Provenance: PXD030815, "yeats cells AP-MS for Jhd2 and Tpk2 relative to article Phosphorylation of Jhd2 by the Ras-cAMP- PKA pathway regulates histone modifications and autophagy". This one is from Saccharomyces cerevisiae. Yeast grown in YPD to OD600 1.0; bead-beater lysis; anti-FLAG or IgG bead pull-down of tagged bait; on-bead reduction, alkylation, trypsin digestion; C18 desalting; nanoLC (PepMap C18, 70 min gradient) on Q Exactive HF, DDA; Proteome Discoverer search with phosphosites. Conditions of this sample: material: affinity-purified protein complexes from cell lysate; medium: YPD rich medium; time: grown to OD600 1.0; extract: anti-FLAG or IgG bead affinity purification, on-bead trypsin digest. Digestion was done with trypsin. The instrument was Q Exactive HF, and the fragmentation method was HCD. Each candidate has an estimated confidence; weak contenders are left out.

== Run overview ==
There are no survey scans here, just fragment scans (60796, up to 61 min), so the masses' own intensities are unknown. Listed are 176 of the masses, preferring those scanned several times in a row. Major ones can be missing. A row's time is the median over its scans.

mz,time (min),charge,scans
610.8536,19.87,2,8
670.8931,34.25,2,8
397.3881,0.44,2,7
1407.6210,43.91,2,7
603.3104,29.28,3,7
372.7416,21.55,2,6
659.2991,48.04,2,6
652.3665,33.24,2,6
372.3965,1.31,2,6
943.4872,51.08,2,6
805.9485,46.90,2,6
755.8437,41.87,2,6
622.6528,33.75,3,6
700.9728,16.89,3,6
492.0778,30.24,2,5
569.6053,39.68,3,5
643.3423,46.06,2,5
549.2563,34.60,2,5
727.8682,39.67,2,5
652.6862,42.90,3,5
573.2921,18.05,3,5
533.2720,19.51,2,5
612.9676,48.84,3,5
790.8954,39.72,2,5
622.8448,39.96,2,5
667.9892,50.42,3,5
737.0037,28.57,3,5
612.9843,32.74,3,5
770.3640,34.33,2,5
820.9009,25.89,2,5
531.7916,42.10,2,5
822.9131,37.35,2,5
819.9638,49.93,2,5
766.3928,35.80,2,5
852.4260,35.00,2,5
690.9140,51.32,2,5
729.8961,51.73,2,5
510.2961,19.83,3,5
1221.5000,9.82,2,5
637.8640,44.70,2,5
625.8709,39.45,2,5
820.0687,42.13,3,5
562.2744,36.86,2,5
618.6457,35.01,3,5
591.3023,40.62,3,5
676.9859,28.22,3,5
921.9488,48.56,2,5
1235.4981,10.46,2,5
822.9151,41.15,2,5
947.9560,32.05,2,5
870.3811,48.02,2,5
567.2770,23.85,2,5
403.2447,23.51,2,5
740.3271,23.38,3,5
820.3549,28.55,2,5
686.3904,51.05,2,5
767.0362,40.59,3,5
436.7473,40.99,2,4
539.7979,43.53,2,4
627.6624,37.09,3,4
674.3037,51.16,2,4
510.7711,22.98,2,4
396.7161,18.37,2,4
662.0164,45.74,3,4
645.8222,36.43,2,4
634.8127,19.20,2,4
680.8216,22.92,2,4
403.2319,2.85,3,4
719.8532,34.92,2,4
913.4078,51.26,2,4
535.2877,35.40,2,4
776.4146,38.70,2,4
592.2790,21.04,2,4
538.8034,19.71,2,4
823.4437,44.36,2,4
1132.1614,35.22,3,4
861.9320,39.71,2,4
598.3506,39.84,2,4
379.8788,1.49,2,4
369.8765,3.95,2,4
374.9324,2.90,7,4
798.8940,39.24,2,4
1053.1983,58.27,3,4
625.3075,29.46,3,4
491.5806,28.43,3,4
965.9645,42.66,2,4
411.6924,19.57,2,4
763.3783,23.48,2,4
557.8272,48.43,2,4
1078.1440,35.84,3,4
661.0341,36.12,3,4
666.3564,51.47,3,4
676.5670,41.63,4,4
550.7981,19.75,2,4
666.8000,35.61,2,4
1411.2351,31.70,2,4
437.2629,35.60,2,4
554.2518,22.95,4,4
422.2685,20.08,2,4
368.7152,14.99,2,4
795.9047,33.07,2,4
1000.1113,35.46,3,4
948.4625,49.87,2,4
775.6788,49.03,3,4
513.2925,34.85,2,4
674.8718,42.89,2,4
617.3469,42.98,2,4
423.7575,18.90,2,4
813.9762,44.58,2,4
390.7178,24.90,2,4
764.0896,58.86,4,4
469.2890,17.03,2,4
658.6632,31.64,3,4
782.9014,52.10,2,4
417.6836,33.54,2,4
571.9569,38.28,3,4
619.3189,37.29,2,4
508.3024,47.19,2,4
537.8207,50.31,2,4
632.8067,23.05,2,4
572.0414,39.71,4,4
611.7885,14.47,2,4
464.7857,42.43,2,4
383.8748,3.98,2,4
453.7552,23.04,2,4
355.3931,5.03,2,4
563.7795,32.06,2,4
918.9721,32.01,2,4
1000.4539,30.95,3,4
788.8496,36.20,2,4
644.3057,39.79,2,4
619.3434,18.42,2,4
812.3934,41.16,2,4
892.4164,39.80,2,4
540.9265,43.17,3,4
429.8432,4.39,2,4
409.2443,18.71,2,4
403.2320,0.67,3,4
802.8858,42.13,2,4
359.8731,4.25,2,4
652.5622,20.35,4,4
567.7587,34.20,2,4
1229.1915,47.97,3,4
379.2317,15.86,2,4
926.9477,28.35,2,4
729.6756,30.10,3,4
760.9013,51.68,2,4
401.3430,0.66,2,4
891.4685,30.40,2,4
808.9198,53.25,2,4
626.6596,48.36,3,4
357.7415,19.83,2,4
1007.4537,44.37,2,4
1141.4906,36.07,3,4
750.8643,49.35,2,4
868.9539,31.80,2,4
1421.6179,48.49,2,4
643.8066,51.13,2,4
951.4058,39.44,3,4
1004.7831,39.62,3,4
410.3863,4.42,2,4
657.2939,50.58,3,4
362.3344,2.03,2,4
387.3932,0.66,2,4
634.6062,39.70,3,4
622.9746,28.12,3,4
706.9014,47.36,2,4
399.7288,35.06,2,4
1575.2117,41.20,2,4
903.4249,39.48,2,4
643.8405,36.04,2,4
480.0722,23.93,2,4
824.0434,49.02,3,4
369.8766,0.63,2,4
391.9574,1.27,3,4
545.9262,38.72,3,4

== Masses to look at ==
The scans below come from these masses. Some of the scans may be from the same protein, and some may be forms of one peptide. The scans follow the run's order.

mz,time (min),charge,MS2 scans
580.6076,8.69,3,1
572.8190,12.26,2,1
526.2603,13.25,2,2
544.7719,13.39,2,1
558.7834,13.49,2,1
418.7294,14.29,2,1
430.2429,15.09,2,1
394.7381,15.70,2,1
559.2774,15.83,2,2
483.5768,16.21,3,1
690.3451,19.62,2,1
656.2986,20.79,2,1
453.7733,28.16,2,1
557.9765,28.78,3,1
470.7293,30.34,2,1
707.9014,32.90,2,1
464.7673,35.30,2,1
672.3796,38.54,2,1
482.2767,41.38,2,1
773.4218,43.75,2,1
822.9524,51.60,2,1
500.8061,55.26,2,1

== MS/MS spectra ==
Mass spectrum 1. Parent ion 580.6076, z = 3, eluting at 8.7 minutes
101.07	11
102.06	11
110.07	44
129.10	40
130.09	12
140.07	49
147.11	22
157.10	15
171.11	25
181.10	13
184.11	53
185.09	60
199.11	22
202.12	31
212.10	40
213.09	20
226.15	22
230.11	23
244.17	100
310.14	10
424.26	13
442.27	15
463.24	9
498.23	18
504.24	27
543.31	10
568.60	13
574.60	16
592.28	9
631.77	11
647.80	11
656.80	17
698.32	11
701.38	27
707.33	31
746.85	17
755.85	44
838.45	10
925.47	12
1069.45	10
Best match: QTPTEEESHSATPTPK
Confidence: 0.99
Peak assignments:
101.07	11	a1+
102.06	11	imm(E)
110.07	44	imm(H)
129.10	40	y1-H2O+
130.09	12	y1-NH3+
140.07	49	?
147.11	22	y1+
157.10	15	?
171.11	25	internal TP-CO
181.10	13	internal TP-H2O
184.11	53	?
185.09	60	?
199.11	22	internal TP
202.12	31	a2+
212.10	40	b2-H2O+
213.09	20	b2-NH3+
226.15	22	y2-H2O+
230.11	23	b2+
244.17	100	y2+
310.14	10	b3-NH3+
424.26	13	y4-H2O+
442.27	15	y4+
463.24	9	y9++
498.23	18	?
504.24	27	y14+++
543.31	10	y5+
568.60	13	?
574.60	16	parent-H2O+++
592.28	9	y11++
631.77	11	?
647.80	11	y12-H2O++
656.80	17	y12++
698.32	11	y13-H2O++
701.38	27	y7+
707.33	31	y13++
746.85	17	y14-H2O++
755.85	44	y14++
838.45	10	y8+
925.47	12	y9+
1069.45	10	?

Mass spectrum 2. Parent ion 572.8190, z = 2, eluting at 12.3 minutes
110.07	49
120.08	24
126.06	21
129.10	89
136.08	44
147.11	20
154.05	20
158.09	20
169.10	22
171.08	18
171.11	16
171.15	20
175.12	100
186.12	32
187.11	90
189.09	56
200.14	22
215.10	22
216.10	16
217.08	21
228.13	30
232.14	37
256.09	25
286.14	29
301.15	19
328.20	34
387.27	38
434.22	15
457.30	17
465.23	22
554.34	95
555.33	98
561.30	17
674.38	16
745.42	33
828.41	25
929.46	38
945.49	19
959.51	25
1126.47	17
Best match: GKDVALLTDGR
Confidence: 0.99
Peak assignments:
110.07	49	?
120.08	24	?
126.06	21	?
129.10	89	?
136.08	44	?
147.11	20	?
154.05	20	?
158.09	20	y1-NH3+
169.10	22	b2-NH3+
171.08	18	?
171.11	16	?
171.15	20	?
175.12	100	y1+
186.12	32	b2+
187.11	90	?
189.09	56	?
200.14	22	?
215.10	22	?
216.10	16	?
217.08	21	?
228.13	30	?
232.14	37	y2+
256.09	25	?
286.14	29	internal DVA
301.15	19	b3+
328.20	34	?
387.27	38	?
434.22	15	?
457.30	17	?
465.23	22	?
554.34	95	?
555.33	98	?
561.30	17	y5+
674.38	16	y6+
745.42	33	y7+
828.41	25	?
929.46	38	?
945.49	19	?
959.51	25	y9+
1126.47	17	?

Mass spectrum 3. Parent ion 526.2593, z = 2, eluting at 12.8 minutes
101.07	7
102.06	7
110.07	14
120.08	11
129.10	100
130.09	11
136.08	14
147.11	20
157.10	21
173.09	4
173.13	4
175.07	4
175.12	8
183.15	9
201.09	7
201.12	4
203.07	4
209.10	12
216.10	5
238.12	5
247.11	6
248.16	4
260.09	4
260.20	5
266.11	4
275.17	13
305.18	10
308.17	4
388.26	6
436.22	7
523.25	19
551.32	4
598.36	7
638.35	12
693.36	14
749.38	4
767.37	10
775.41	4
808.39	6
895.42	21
Best match: GVSDGISMGTK
Confidence: 0.99
Peak assignments:
101.07	7	?
102.06	7	?
110.07	14	?
120.08	11	?
129.10	100	a2+
130.09	11	y1-NH3+
136.08	14	?
147.11	20	y1+
157.10	21	b2+
173.09	4	?
173.13	4	internal IS-CO
175.07	4	internal SD-CO
175.12	8	?
183.15	9	?
201.09	7	?
201.12	4	internal IS
203.07	4	internal SD
209.10	12	?
216.10	5	?
238.12	5	?
247.11	6	?
248.16	4	y2+
260.09	4	internal SDG
260.20	5	?
266.11	4	?
275.17	13	?
305.18	10	y3+
308.17	4	?
388.26	6	?
436.22	7	y4+
523.25	19	y5+
551.32	4	?
598.36	7	?
638.35	12	?
693.36	14	y7+
749.38	4	?
767.37	10	?
775.41	4	?
808.39	6	y8+
895.42	21	y9+

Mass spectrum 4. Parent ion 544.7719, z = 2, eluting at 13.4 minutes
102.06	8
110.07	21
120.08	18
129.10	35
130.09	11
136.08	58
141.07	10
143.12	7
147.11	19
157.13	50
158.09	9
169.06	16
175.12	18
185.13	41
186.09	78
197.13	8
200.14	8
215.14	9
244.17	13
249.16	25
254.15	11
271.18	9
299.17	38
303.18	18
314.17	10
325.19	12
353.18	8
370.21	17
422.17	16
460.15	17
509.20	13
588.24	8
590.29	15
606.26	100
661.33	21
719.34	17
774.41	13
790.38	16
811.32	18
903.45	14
Best match: ANIAIPSC(cam)DK
Confidence: 0.99
Peak assignments:
102.06	8	?
110.07	21	?
120.08	18	?
129.10	35	y1-H2O+
130.09	11	y1-NH3+
136.08	58	?
141.07	10	?
143.12	7	?
147.11	19	y1+
157.13	50	internal IA-CO
158.09	9	a2+
169.06	16	b2-NH3+
175.12	18	?
185.13	41	internal IA
186.09	78	b2+
197.13	8	?
200.14	8	?
215.14	9	?
244.17	13	?
249.16	25	?
254.15	11	?
271.18	9	a3+
299.17	38	b3+
303.18	18	?
314.17	10	?
325.19	12	?
353.18	8	b4-NH3+
370.21	17	b4+
422.17	16	y3+
460.15	17	internal PSC(cam)D
509.20	13	y4+
588.24	8	y5-H2O+
590.29	15	?
606.26	100	y5+
661.33	21	?
719.34	17	y6+
774.41	13	?
790.38	16	y7+
811.32	18	?
903.45	14	y8+

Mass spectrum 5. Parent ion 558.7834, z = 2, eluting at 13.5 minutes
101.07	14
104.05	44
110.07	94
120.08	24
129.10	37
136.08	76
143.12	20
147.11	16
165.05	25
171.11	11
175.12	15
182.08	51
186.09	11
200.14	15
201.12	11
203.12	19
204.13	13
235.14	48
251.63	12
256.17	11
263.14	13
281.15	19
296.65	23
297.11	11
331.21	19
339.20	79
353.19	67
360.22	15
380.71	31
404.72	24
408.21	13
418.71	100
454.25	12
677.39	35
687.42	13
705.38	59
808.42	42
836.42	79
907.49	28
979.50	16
Best match: HNRPSIMVY
Confidence: 0.99
Peak assignments:
101.07	14	?
104.05	44	imm(M)
110.07	94	imm(H)
120.08	24	?
129.10	37	?
136.08	76	imm(Y)
143.12	20	?
147.11	16	?
165.05	25	?
171.11	11	?
175.12	15	?
182.08	51	y1+
186.09	11	?
200.14	15	?
201.12	11	internal SI
203.12	19	?
204.13	13	?
235.14	48	?
251.63	12	?
256.17	11	?
263.14	13	y2-H2O+
281.15	19	y2+
296.65	23	b5++
297.11	11	?
331.21	19	?
339.20	79	?
353.19	67	b6++
360.22	15	?
380.71	31	?
404.72	24	?
408.21	13	b3+
418.71	100	b7++
454.25	12	?
677.39	35	a6+
687.42	13	?
705.38	59	b6+
808.42	42	a7+
836.42	79	b7+
907.49	28	?
979.50	16	y8+

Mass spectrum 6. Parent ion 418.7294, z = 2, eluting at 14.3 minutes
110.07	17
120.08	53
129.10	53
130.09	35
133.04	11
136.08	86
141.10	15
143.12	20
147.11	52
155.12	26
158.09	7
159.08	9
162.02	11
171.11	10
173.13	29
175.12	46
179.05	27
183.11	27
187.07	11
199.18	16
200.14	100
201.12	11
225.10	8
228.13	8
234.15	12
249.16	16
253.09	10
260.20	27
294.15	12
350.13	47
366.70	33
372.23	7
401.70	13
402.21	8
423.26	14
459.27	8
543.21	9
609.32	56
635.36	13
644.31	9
Best match: NIGEYIK
Confidence: 0.95
Peak assignments:
110.07	17	?
120.08	53	?
129.10	53	y1-H2O+
130.09	35	y1-NH3+
133.04	11	?
136.08	86	imm(Y)
141.10	15	?
143.12	20	?
147.11	52	y1+
155.12	26	?
158.09	7	?
159.08	9	?
162.02	11	?
171.11	10	?
173.13	29	?
175.12	46	?
179.05	27	?
183.11	27	?
187.07	11	?
199.18	16	?
200.14	100	a2+
201.12	11	?
225.10	8	?
228.13	8	b2+
234.15	12	?
249.16	16	?
253.09	10	?
260.20	27	y2+
294.15	12	?
350.13	47	internal GEY
366.70	33	?
372.23	7	?
401.70	13	?
402.21	8	?
423.26	14	y3+
459.27	8	?
543.21	9	?
609.32	56	y5+
635.36	13	?
644.31	9	?

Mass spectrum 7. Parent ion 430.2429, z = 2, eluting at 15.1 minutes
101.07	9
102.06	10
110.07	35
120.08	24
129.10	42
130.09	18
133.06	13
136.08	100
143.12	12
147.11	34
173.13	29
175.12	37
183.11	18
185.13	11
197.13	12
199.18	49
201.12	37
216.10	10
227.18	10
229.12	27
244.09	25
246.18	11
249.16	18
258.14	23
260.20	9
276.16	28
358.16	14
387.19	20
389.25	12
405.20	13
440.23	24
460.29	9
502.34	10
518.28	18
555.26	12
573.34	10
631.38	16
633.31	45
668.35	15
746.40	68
Best match: ILDIEEK
Confidence: 0.50
Not ruled out: LIDIEEK [0.50]
Peak assignments for the first candidate:
101.07	9	?
102.06	10	imm(E)
110.07	35	?
120.08	24	?
129.10	42	y1-H2O+
130.09	18	y1-NH3+
133.06	13	?
136.08	100	?
143.12	12	?
147.11	34	y1+
173.13	29	?
175.12	37	?
183.11	18	?
185.13	11	?
197.13	12	?
199.18	49	a2+
201.12	37	?
216.10	10	?
227.18	10	b2+
229.12	27	?
244.09	25	?
246.18	11	?
249.16	18	?
258.14	23	y2-H2O+
260.20	9	?
276.16	28	y2+
358.16	14	internal DIE
387.19	20	y3-H2O+
389.25	12	?
405.20	13	y3+
440.23	24	?
460.29	9	?
502.34	10	?
518.28	18	y4+
555.26	12	?
573.34	10	?
631.38	16	?
633.31	45	y5+
668.35	15	?
746.40	68	y6+

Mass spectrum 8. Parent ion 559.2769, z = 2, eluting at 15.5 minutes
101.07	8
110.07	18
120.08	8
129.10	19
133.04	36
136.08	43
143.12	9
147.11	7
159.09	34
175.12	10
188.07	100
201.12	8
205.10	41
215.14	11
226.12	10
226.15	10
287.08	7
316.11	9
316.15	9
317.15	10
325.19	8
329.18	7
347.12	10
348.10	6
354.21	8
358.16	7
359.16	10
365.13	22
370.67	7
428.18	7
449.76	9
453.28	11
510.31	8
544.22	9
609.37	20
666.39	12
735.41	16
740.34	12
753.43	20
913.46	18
Best match: KPQVGVGSC(cam)W
Confidence: 0.99
Peak assignments:
101.07	8	imm(Q)
110.07	18	?
120.08	8	?
129.10	19	?
133.04	36	imm(C(cam))
136.08	43	?
143.12	9	?
147.11	7	?
159.09	34	imm(W)
175.12	10	?
188.07	100	?
201.12	8	?
205.10	41	y1+
215.14	11	?
226.12	10	?
226.15	10	b2+
287.08	7	?
316.11	9	?
316.15	9	?
317.15	10	?
325.19	8	b7-NH3++
329.18	7	?
347.12	10	y2-H2O+
348.10	6	?
354.21	8	b3+
358.16	7	?
359.16	10	?
365.13	22	y2+
370.67	7	?
428.18	7	?
449.76	9	?
453.28	11	b4+
510.31	8	b5+
544.22	9	?
609.37	20	b6+
666.39	12	b7+
735.41	16	b8-H2O+
740.34	12	?
753.43	20	b8+
913.46	18	b9+

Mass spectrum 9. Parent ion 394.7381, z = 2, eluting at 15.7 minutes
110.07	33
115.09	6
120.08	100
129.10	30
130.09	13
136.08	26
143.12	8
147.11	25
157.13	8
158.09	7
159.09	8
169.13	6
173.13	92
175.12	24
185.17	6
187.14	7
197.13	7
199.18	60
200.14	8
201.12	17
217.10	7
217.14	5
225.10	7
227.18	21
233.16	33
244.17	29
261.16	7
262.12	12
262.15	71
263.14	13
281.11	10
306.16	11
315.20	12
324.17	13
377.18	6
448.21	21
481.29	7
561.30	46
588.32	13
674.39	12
Best match: FNIVAPK
Confidence: 0.65
Not ruled out: LLQTANK via the M+1 peak [0.10]
Peak assignments for the first candidate:
110.07	33	?
115.09	6	?
120.08	100	imm(F)
129.10	30	y1-H2O+
130.09	13	y1-NH3+
136.08	26	?
143.12	8	?
147.11	25	y1+
157.13	8	?
158.09	7	?
159.09	8	?
169.13	6	?
173.13	92	?
175.12	24	?
185.17	6	?
187.14	7	?
197.13	7	?
199.18	60	?
200.14	8	?
201.12	17	?
217.10	7	?
217.14	5	?
225.10	7	?
227.18	21	?
233.16	33	?
244.17	29	y2+
261.16	7	?
262.12	12	b2+
262.15	71	?
263.14	13	?
281.11	10	?
306.16	11	?
315.20	12	y3+
324.17	13	?
377.18	6	?
448.21	21	?
481.29	7	?
561.30	46	?
588.32	13	?
674.39	12	?

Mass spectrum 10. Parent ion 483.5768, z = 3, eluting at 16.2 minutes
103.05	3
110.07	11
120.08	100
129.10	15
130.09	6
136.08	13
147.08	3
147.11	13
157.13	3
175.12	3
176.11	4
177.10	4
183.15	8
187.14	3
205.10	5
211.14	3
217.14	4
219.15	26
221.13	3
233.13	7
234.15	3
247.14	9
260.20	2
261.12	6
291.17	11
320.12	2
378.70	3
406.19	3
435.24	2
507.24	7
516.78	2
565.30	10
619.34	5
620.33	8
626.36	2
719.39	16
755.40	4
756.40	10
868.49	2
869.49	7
Best match: FGDPYLHNTIGSK
Confidence: 0.99
Peak assignments:
103.05	3	?
110.07	11	imm(H)
120.08	100	imm(F)
129.10	15	y1-H2O+
130.09	6	y1-NH3+
136.08	13	imm(Y)
147.08	3	?
147.11	13	y1+
157.13	3	?
175.12	3	?
176.11	4	?
177.10	4	a2+
183.15	8	?
187.14	3	?
205.10	5	b2+
211.14	3	?
217.14	4	?
219.15	26	?
221.13	3	?
233.13	7	internal PY-CO
234.15	3	y2+
247.14	9	?
260.20	2	?
261.12	6	internal PY
291.17	11	y3+
320.12	2	b3+
378.70	3	y7++
406.19	3	?
435.24	2	y8++
507.24	7	?
516.78	2	y9++
565.30	10	y10++
619.34	5	y6+
620.33	8	?
626.36	2	?
719.39	16	?
755.40	4	?
756.40	10	y7+
868.49	2	?
869.49	7	y8+

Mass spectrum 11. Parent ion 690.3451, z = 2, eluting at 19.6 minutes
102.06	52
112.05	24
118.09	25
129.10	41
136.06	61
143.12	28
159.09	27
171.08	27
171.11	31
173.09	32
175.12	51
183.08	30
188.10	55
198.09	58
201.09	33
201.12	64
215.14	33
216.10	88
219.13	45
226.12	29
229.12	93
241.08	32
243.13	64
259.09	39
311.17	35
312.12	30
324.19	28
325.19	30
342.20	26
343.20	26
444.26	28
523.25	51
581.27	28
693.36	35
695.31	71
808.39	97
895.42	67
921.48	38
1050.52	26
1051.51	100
Relative to scan 3, the neutral mass is about 328.17 Da heavier. The peaks in common include scan 3's y5+, y7+, y8+ and y9+.
Best match: NTIGVSDGISMGTK
Confidence: 0.90
Peak assignments:
102.06	52	?
112.05	24	?
118.09	25	?
129.10	41	y1-H2O+
136.06	61	?
143.12	28	?
159.09	27	?
171.08	27	?
171.11	31	?
173.09	32	?
175.12	51	?
183.08	30	?
188.10	55	a2+
198.09	58	b2-H2O+
201.09	33	?
201.12	64	?
215.14	33	?
216.10	88	b2+
219.13	45	?
226.12	29	?
229.12	93	?
241.08	32	?
243.13	64	?
259.09	39	?
311.17	35	b3-H2O+
312.12	30	?
324.19	28	?
325.19	30	?
342.20	26	?
343.20	26	?
444.26	28	?
523.25	51	y5+
581.27	28	?
693.36	35	y7+
695.31	71	?
808.39	97	y8+
895.42	67	y9+
921.48	38	?
1050.52	26	?
1051.51	100	y11+

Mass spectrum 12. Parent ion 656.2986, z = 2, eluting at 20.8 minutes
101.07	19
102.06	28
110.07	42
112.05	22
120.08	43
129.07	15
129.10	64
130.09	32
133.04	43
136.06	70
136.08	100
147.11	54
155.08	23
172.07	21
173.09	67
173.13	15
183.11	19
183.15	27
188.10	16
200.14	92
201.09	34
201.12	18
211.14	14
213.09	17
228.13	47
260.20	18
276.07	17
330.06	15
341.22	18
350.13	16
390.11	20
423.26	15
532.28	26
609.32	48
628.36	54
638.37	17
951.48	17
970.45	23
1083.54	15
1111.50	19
Relative to scan 6, this peptide measures about 475.14 Da heavier. The peaks in common include scan 6's y1+, y2+, y3+ and y5+.
Best match: AEC(cam)DNIGEYIK
Confidence: 0.99
Peak assignments:
101.07	19	?
102.06	28	imm(E)
110.07	42	?
112.05	22	?
120.08	43	?
129.07	15	?
129.10	64	y1-H2O+
130.09	32	y1-NH3+
133.04	43	imm(C(cam))
136.06	70	?
136.08	100	imm(Y)
147.11	54	y1+
155.08	23	?
172.07	21	?
173.09	67	a2+
173.13	15	?
183.11	19	?
183.15	27	?
188.10	16	?
200.14	92	?
201.09	34	b2+
201.12	18	?
211.14	14	?
213.09	17	?
228.13	47	?
260.20	18	y2+
276.07	17	?
330.06	15	?
341.22	18	?
350.13	16	internal GEY
390.11	20	internal C(cam)DN
423.26	15	y3+
532.28	26	?
609.32	48	y5+
628.36	54	?
638.37	17	?
951.48	17	y8+
970.45	23	?
1083.54	15	?
1111.50	19	y9+

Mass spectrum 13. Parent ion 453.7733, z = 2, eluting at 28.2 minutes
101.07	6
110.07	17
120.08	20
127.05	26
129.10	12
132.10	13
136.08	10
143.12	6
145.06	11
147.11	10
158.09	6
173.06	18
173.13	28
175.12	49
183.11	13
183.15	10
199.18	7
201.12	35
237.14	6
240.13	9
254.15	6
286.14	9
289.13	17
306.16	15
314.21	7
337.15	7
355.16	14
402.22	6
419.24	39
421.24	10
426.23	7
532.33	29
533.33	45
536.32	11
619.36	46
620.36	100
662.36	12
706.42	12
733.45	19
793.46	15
Best match: LSAVLTFR
Confidence: 0.98
Peak assignments:
101.07	6	?
110.07	17	?
120.08	20	imm(F)
127.05	26	?
129.10	12	?
132.10	13	?
136.08	10	?
143.12	6	?
145.06	11	?
147.11	10	?
158.09	6	y1-NH3+
173.06	18	?
173.13	28	a2+
175.12	49	y1+
183.11	13	b2-H2O+
183.15	10	?
199.18	7	?
201.12	35	b2+
237.14	6	?
240.13	9	?
254.15	6	b3-H2O+
286.14	9	?
289.13	17	?
306.16	15	?
314.21	7	internal VLT
337.15	7	?
355.16	14	?
402.22	6	?
419.24	39	?
421.24	10	?
426.23	7	?
532.33	29	?
533.33	45	?
536.32	11	y4+
619.36	46	?
620.36	100	?
662.36	12	?
706.42	12	y6+
733.45	19	?
793.46	15	y7+

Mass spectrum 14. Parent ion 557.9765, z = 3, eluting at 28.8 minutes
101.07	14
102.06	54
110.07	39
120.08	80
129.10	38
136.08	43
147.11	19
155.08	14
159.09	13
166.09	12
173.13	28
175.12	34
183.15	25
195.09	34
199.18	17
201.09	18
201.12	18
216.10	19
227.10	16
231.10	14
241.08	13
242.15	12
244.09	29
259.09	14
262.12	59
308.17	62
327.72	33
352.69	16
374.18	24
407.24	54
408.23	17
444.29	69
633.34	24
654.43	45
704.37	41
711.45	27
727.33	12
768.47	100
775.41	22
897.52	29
Best match: GHIVPEAAEGGPIGLVR
Confidence: 0.99
Peak assignments:
101.07	14	?
102.06	54	imm(E)
110.07	39	imm(H)
120.08	80	?
129.10	38	?
136.08	43	?
147.11	19	?
155.08	14	internal GP
159.09	13	?
166.09	12	?
173.13	28	?
175.12	34	y1+
183.15	25	?
195.09	34	b2+
199.18	17	?
201.09	18	internal EA
201.12	18	?
216.10	19	?
227.10	16	internal PE
231.10	14	?
241.08	13	?
242.15	12	?
244.09	29	internal EGG
259.09	14	?
262.12	59	?
308.17	62	b3+
327.72	33	y6++
352.69	16	b7++
374.18	24	?
407.24	54	b4+
408.23	17	?
444.29	69	y4+
633.34	24	b6+
654.43	45	y6+
704.37	41	b7+
711.45	27	y7+
727.33	12	?
768.47	100	y8+
775.41	22	b8+
897.52	29	y9+

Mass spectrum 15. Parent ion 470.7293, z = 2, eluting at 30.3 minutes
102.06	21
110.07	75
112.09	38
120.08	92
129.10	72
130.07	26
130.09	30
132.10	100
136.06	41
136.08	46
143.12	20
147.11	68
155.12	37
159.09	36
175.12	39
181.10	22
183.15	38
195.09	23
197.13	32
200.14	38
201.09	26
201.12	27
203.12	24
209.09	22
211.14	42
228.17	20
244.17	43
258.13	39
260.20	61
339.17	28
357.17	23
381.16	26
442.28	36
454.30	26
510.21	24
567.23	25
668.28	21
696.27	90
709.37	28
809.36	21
Best match: GEGHWEIL
Confidence: 0.95
Peak assignments:
102.06	21	imm(E)
110.07	75	imm(H)
112.09	38	?
120.08	92	?
129.10	72	?
130.07	26	?
130.09	30	?
132.10	100	y1+
136.06	41	?
136.08	46	?
143.12	20	?
147.11	68	?
155.12	37	?
159.09	36	imm(W)
175.12	39	?
181.10	22	?
183.15	38	?
195.09	23	?
197.13	32	?
200.14	38	?
201.09	26	?
201.12	27	?
203.12	24	?
209.09	22	?
211.14	42	?
228.17	20	?
244.17	43	?
258.13	39	?
260.20	61	?
339.17	28	?
357.17	23	?
381.16	26	b4+
442.28	36	?
454.30	26	?
510.21	24	?
567.23	25	b5+
668.28	21	a6+
696.27	90	b6+
709.37	28	?
809.36	21	b7+

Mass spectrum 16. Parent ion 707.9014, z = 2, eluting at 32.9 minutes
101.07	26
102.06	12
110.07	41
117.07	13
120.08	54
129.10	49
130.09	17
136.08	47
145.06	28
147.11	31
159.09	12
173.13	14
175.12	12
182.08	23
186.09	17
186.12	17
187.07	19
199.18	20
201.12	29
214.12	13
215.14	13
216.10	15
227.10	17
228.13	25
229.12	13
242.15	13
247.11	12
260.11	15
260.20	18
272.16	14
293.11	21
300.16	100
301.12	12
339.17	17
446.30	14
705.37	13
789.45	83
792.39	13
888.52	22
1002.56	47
Best match: ADLINVGGTQSVIK
Confidence: 0.99
Peak assignments:
101.07	26	imm(Q)
102.06	12	?
110.07	41	?
117.07	13	?
120.08	54	?
129.10	49	y1-H2O+
130.09	17	y1-NH3+
136.08	47	?
145.06	28	?
147.11	31	y1+
159.09	12	?
173.13	14	?
175.12	12	?
182.08	23	?
186.09	17	?
186.12	17	?
187.07	19	b2+
199.18	20	?
201.12	29	?
214.12	13	internal VGG
215.14	13	?
216.10	15	internal GGT
227.10	17	?
228.13	25	?
229.12	13	?
242.15	13	?
247.11	12	?
260.11	15	?
260.20	18	y2+
272.16	14	a3+
293.11	21	?
300.16	100	b3+
301.12	12	?
339.17	17	?
446.30	14	y4+
705.37	13	?
789.45	83	y8+
792.39	13	?
888.52	22	y9+
1002.56	47	y10+

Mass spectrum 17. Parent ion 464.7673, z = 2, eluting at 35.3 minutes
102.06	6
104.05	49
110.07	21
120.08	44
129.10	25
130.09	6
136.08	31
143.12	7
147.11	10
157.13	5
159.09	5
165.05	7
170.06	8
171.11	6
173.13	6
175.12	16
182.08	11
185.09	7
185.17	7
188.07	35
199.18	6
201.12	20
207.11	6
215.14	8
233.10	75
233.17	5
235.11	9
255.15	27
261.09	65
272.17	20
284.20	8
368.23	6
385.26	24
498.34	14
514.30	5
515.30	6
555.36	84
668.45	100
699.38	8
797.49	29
Best match: MELGILPR
Confidence: 0.99
Peak assignments:
102.06	6	imm(E)
104.05	49	imm(M)
110.07	21	?
120.08	44	?
129.10	25	?
130.09	6	?
136.08	31	?
143.12	7	internal LG-CO
147.11	10	?
157.13	5	?
159.09	5	?
165.05	7	?
170.06	8	?
171.11	6	internal LG
173.13	6	?
175.12	16	y1+
182.08	11	?
185.09	7	?
185.17	7	?
188.07	35	?
199.18	6	?
201.12	20	?
207.11	6	?
215.14	8	?
233.10	75	a2+
233.17	5	?
235.11	9	?
255.15	27	y2-NH3+
261.09	65	b2+
272.17	20	y2+
284.20	8	internal LGI
368.23	6	y3-NH3+
385.26	24	y3+
498.34	14	y4+
514.30	5	?
515.30	6	?
555.36	84	y5+
668.45	100	y6+
699.38	8	?
797.49	29	y7+

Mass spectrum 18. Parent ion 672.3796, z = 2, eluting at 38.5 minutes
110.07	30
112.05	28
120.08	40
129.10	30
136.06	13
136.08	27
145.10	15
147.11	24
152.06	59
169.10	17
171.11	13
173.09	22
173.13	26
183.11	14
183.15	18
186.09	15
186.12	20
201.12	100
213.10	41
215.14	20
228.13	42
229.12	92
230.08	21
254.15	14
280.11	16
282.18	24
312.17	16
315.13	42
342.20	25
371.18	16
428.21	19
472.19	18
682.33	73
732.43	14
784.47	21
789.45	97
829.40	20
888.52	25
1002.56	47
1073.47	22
Against scan 16, the neutral mass is about 71.04 Da lighter. The peaks in common include scan 16's y1+, y8+, y9+ and y10+. Moved by the same mass: that scan's b3+ to 229.12 (b2+ here).
Best match: DLINVGGTQSVIK
Confidence: 0.99
Peak assignments:
110.07	30	?
112.05	28	?
120.08	40	?
129.10	30	y1-H2O+
136.06	13	?
136.08	27	?
145.10	15	?
147.11	24	y1+
152.06	59	?
169.10	17	?
171.11	13	?
173.09	22	?
173.13	26	?
183.11	14	?
183.15	18	?
186.09	15	?
186.12	20	?
201.12	100	a2+
213.10	41	?
215.14	20	?
228.13	42	?
229.12	92	b2+
230.08	21	?
254.15	14	?
280.11	16	?
282.18	24	?
312.17	16	?
315.13	42	?
342.20	25	b3+
371.18	16	?
428.21	19	?
472.19	18	?
682.33	73	?
732.43	14	y7+
784.47	21	?
789.45	97	y8+
829.40	20	?
888.52	25	y9+
1002.56	47	y10+
1073.47	22	?

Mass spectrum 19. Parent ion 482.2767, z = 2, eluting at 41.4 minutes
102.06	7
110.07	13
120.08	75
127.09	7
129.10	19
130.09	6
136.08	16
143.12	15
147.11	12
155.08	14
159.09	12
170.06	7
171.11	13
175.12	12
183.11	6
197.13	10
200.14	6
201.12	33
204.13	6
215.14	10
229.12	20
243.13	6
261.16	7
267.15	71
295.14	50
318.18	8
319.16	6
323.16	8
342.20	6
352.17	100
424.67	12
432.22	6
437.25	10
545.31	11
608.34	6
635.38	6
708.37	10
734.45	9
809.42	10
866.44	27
Best match: EILSLFNK
Confidence: 0.95
Peak assignments:
102.06	7	a1+
110.07	13	?
120.08	75	imm(F)
127.09	7	?
129.10	19	y1-H2O+
130.09	6	y1-NH3+
136.08	16	?
143.12	15	?
147.11	12	y1+
155.08	14	?
159.09	12	?
170.06	7	?
171.11	13	?
175.12	12	?
183.11	6	?
197.13	10	?
200.14	6	?
201.12	33	?
204.13	6	?
215.14	10	a2+
229.12	20	?
243.13	6	b2+
261.16	7	y2+
267.15	71	?
295.14	50	?
318.18	8	?
319.16	6	?
323.16	8	?
342.20	6	?
352.17	100	?
424.67	12	?
432.22	6	?
437.25	10	?
545.31	11	?
608.34	6	y5+
635.38	6	?
708.37	10	?
734.45	9	?
809.42	10	?
866.44	27	?

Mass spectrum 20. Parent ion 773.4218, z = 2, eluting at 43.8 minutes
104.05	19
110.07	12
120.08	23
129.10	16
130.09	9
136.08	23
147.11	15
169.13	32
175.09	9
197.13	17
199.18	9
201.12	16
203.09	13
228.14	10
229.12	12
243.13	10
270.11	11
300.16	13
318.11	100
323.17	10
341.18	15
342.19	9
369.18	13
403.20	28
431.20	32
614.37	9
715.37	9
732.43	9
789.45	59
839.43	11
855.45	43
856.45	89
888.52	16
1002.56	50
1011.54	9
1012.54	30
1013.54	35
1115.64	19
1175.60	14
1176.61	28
Relative to scan 16, this peptide measures about 131.04 Da heavier. Shared peaks include that scan's y1+, y8+, y9+ and y10+. Shifted by that mass: that scan's b2+ to 318.11 (b3+ here), b3+ to 431.20 (b4+ here).
Best match: MADLINVGGTQSVIK
Confidence: 0.99
Peak assignments:
104.05	19	imm(M)
110.07	12	?
120.08	23	?
129.10	16	y1-H2O+
130.09	9	y1-NH3+
136.08	23	?
147.11	15	y1+
169.13	32	?
175.09	9	a2+
197.13	17	?
199.18	9	?
201.12	16	?
203.09	13	b2+
228.14	10	?
229.12	12	?
243.13	10	?
270.11	11	?
300.16	13	internal ADL
318.11	100	b3+
323.17	10	?
341.18	15	?
342.19	9	?
369.18	13	?
403.20	28	a4+
431.20	32	b4+
614.37	9	?
715.37	9	?
732.43	9	y7+
789.45	59	y8+
839.43	11	?
855.45	43	?
856.45	89	?
888.52	16	y9+
1002.56	50	y10+
1011.54	9	?
1012.54	30	?
1013.54	35	?
1115.64	19	y11+
1175.60	14	?
1176.61	28	?

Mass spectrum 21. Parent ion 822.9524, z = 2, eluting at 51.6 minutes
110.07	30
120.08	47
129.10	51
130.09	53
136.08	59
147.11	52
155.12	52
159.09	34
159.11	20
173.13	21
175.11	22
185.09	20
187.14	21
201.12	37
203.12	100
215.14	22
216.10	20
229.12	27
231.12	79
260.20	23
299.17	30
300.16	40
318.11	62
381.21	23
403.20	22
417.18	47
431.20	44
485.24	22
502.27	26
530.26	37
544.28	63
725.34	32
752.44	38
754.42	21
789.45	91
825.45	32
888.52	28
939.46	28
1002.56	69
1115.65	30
Against scan 20, this peptide measures about 99.06 Da heavier. The peaks in common include scan 20's y1+, y8+, y9+, y10+ and y11+. Shifted by that mass: that scan's b3+ to 417.18 (b4+ here), b4+ to 530.26 (b5+ here).
Best match: VMADLINVGGTQSVIK
Confidence: 0.99
Peak assignments:
110.07	30	?
120.08	47	?
129.10	51	y1-H2O+
130.09	53	y1-NH3+
136.08	59	?
147.11	52	y1+
155.12	52	?
159.09	34	?
159.11	20	?
173.13	21	?
175.11	22	?
185.09	20	?
187.14	21	?
201.12	37	?
203.12	100	a2+
215.14	22	?
216.10	20	internal GGT
229.12	27	?
231.12	79	b2+
260.20	23	y2+
299.17	30	?
300.16	40	internal ADL
318.11	62	internal MAD
381.21	23	?
403.20	22	?
417.18	47	b4+
431.20	44	internal MADL
485.24	22	?
502.27	26	a5+
530.26	37	b5+
544.28	63	?
725.34	32	?
752.44	38	?
754.42	21	?
789.45	91	y8+
825.45	32	?
888.52	28	y9+
939.46	28	?
1002.56	69	y10+
1115.65	30	y11+

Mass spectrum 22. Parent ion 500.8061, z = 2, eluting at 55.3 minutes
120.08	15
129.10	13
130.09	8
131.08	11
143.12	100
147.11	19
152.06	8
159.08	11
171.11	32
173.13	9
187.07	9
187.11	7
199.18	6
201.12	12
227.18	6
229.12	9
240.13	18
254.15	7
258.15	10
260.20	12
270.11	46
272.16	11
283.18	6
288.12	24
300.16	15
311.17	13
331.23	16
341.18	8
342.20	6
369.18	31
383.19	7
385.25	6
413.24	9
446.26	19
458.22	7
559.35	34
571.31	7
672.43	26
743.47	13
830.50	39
Best match: GLSAIIDALK
Confidence: 0.99
Peak assignments:
120.08	15	?
129.10	13	y1-H2O+
130.09	8	y1-NH3+
131.08	11	internal SA-CO
143.12	100	a2+
147.11	19	y1+
152.06	8	?
159.08	11	internal SA
171.11	32	b2+
173.13	9	internal LS-CO
187.07	9	internal DA
187.11	7	?
199.18	6	internal II-CO
201.12	12	internal LS
227.18	6	internal II
229.12	9	internal ID
240.13	18	b3-H2O+
254.15	7	internal LSA-H2O
258.15	10	b3+
260.20	12	y2+
270.11	46	?
272.16	11	internal LSA
283.18	6	?
288.12	24	?
300.16	15	internal IDA
311.17	13	b4-H2O+
331.23	16	y3+
341.18	8	?
342.20	6	internal IID
369.18	31	?
383.19	7	?
385.25	6	internal LSAI
413.24	9	internal AIID
446.26	19	y4+
458.22	7	?
559.35	34	y5+
571.31	7	?
672.43	26	y6+
743.47	13	y7+
830.50	39	y8+

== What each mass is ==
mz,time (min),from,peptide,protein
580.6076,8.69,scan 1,QTPTEEESHSATPTPK,PSP2
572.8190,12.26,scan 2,GKDVALLTDGR,ILV3
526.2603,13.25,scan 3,GVSDGISMGTK,ILV3
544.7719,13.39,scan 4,ANIAIPSC(cam)DK,ILV3
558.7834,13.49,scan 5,HNRPSIMVY,ILV3
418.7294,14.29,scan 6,NIGEYIK,ILV3
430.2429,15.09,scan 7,ILDIEEK (I or L uncertain),PSP2 (or a close relative)
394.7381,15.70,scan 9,FNIVAPK (uncertain),"GET4, if the peptide is right"
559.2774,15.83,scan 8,KPQVGVGSC(cam)W,ILV3
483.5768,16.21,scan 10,FGDPYLHNTIGSK,GET4
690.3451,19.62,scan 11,NTIGVSDGISMGTK,ILV3
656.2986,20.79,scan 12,AEC(cam)DNIGEYIK,ILV3
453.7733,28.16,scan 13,LSAVLTFR,YIP5
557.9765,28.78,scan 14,GHIVPEAAEGGPIGLVR,ILV3
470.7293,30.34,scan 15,GEGHWEIL,PMA1 (or a close relative)
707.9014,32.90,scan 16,ADLINVGGTQSVIK,ILV3
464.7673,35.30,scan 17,MELGILPR,ILV3
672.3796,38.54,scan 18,DLINVGGTQSVIK,ILV3
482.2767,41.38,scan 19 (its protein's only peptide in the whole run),EILSLFNK,TRS130 (rests on one peptide)
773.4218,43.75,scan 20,MADLINVGGTQSVIK,ILV3
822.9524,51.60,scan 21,VMADLINVGGTQSVIK,ILV3
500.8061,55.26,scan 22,GLSAIIDALK,PMA1 (or a close relative)

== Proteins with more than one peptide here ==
- Scans 1 and 7: 2 peptides of Protein PSP2 (PSP2, P50109). These scans cover residues 253-259 and 297-312 of its 593 residues. 1 of the peptides could also come from a close relative.
- Scans 2, 3, 4, 5, 6, 8, 11, 12, 14, 16, 17, 18, 20 and 21: 14 peptides of Dihydroxy-acid dehydratase, mitochondrial (ILV3, P39522). These scans cover residues 55-64, 96-109, 136-145, 157-165, 256-266, 269-276, 340-355, 488-498 and 509-525 of its 585 residues.
- Scans 15 and 22: 2 peptides of Plasma membrane ATPase 1 (PMA1, P05030). These scans cover residues 520-527 and 670-679 of its 918 residues. Each could also come from a close relative.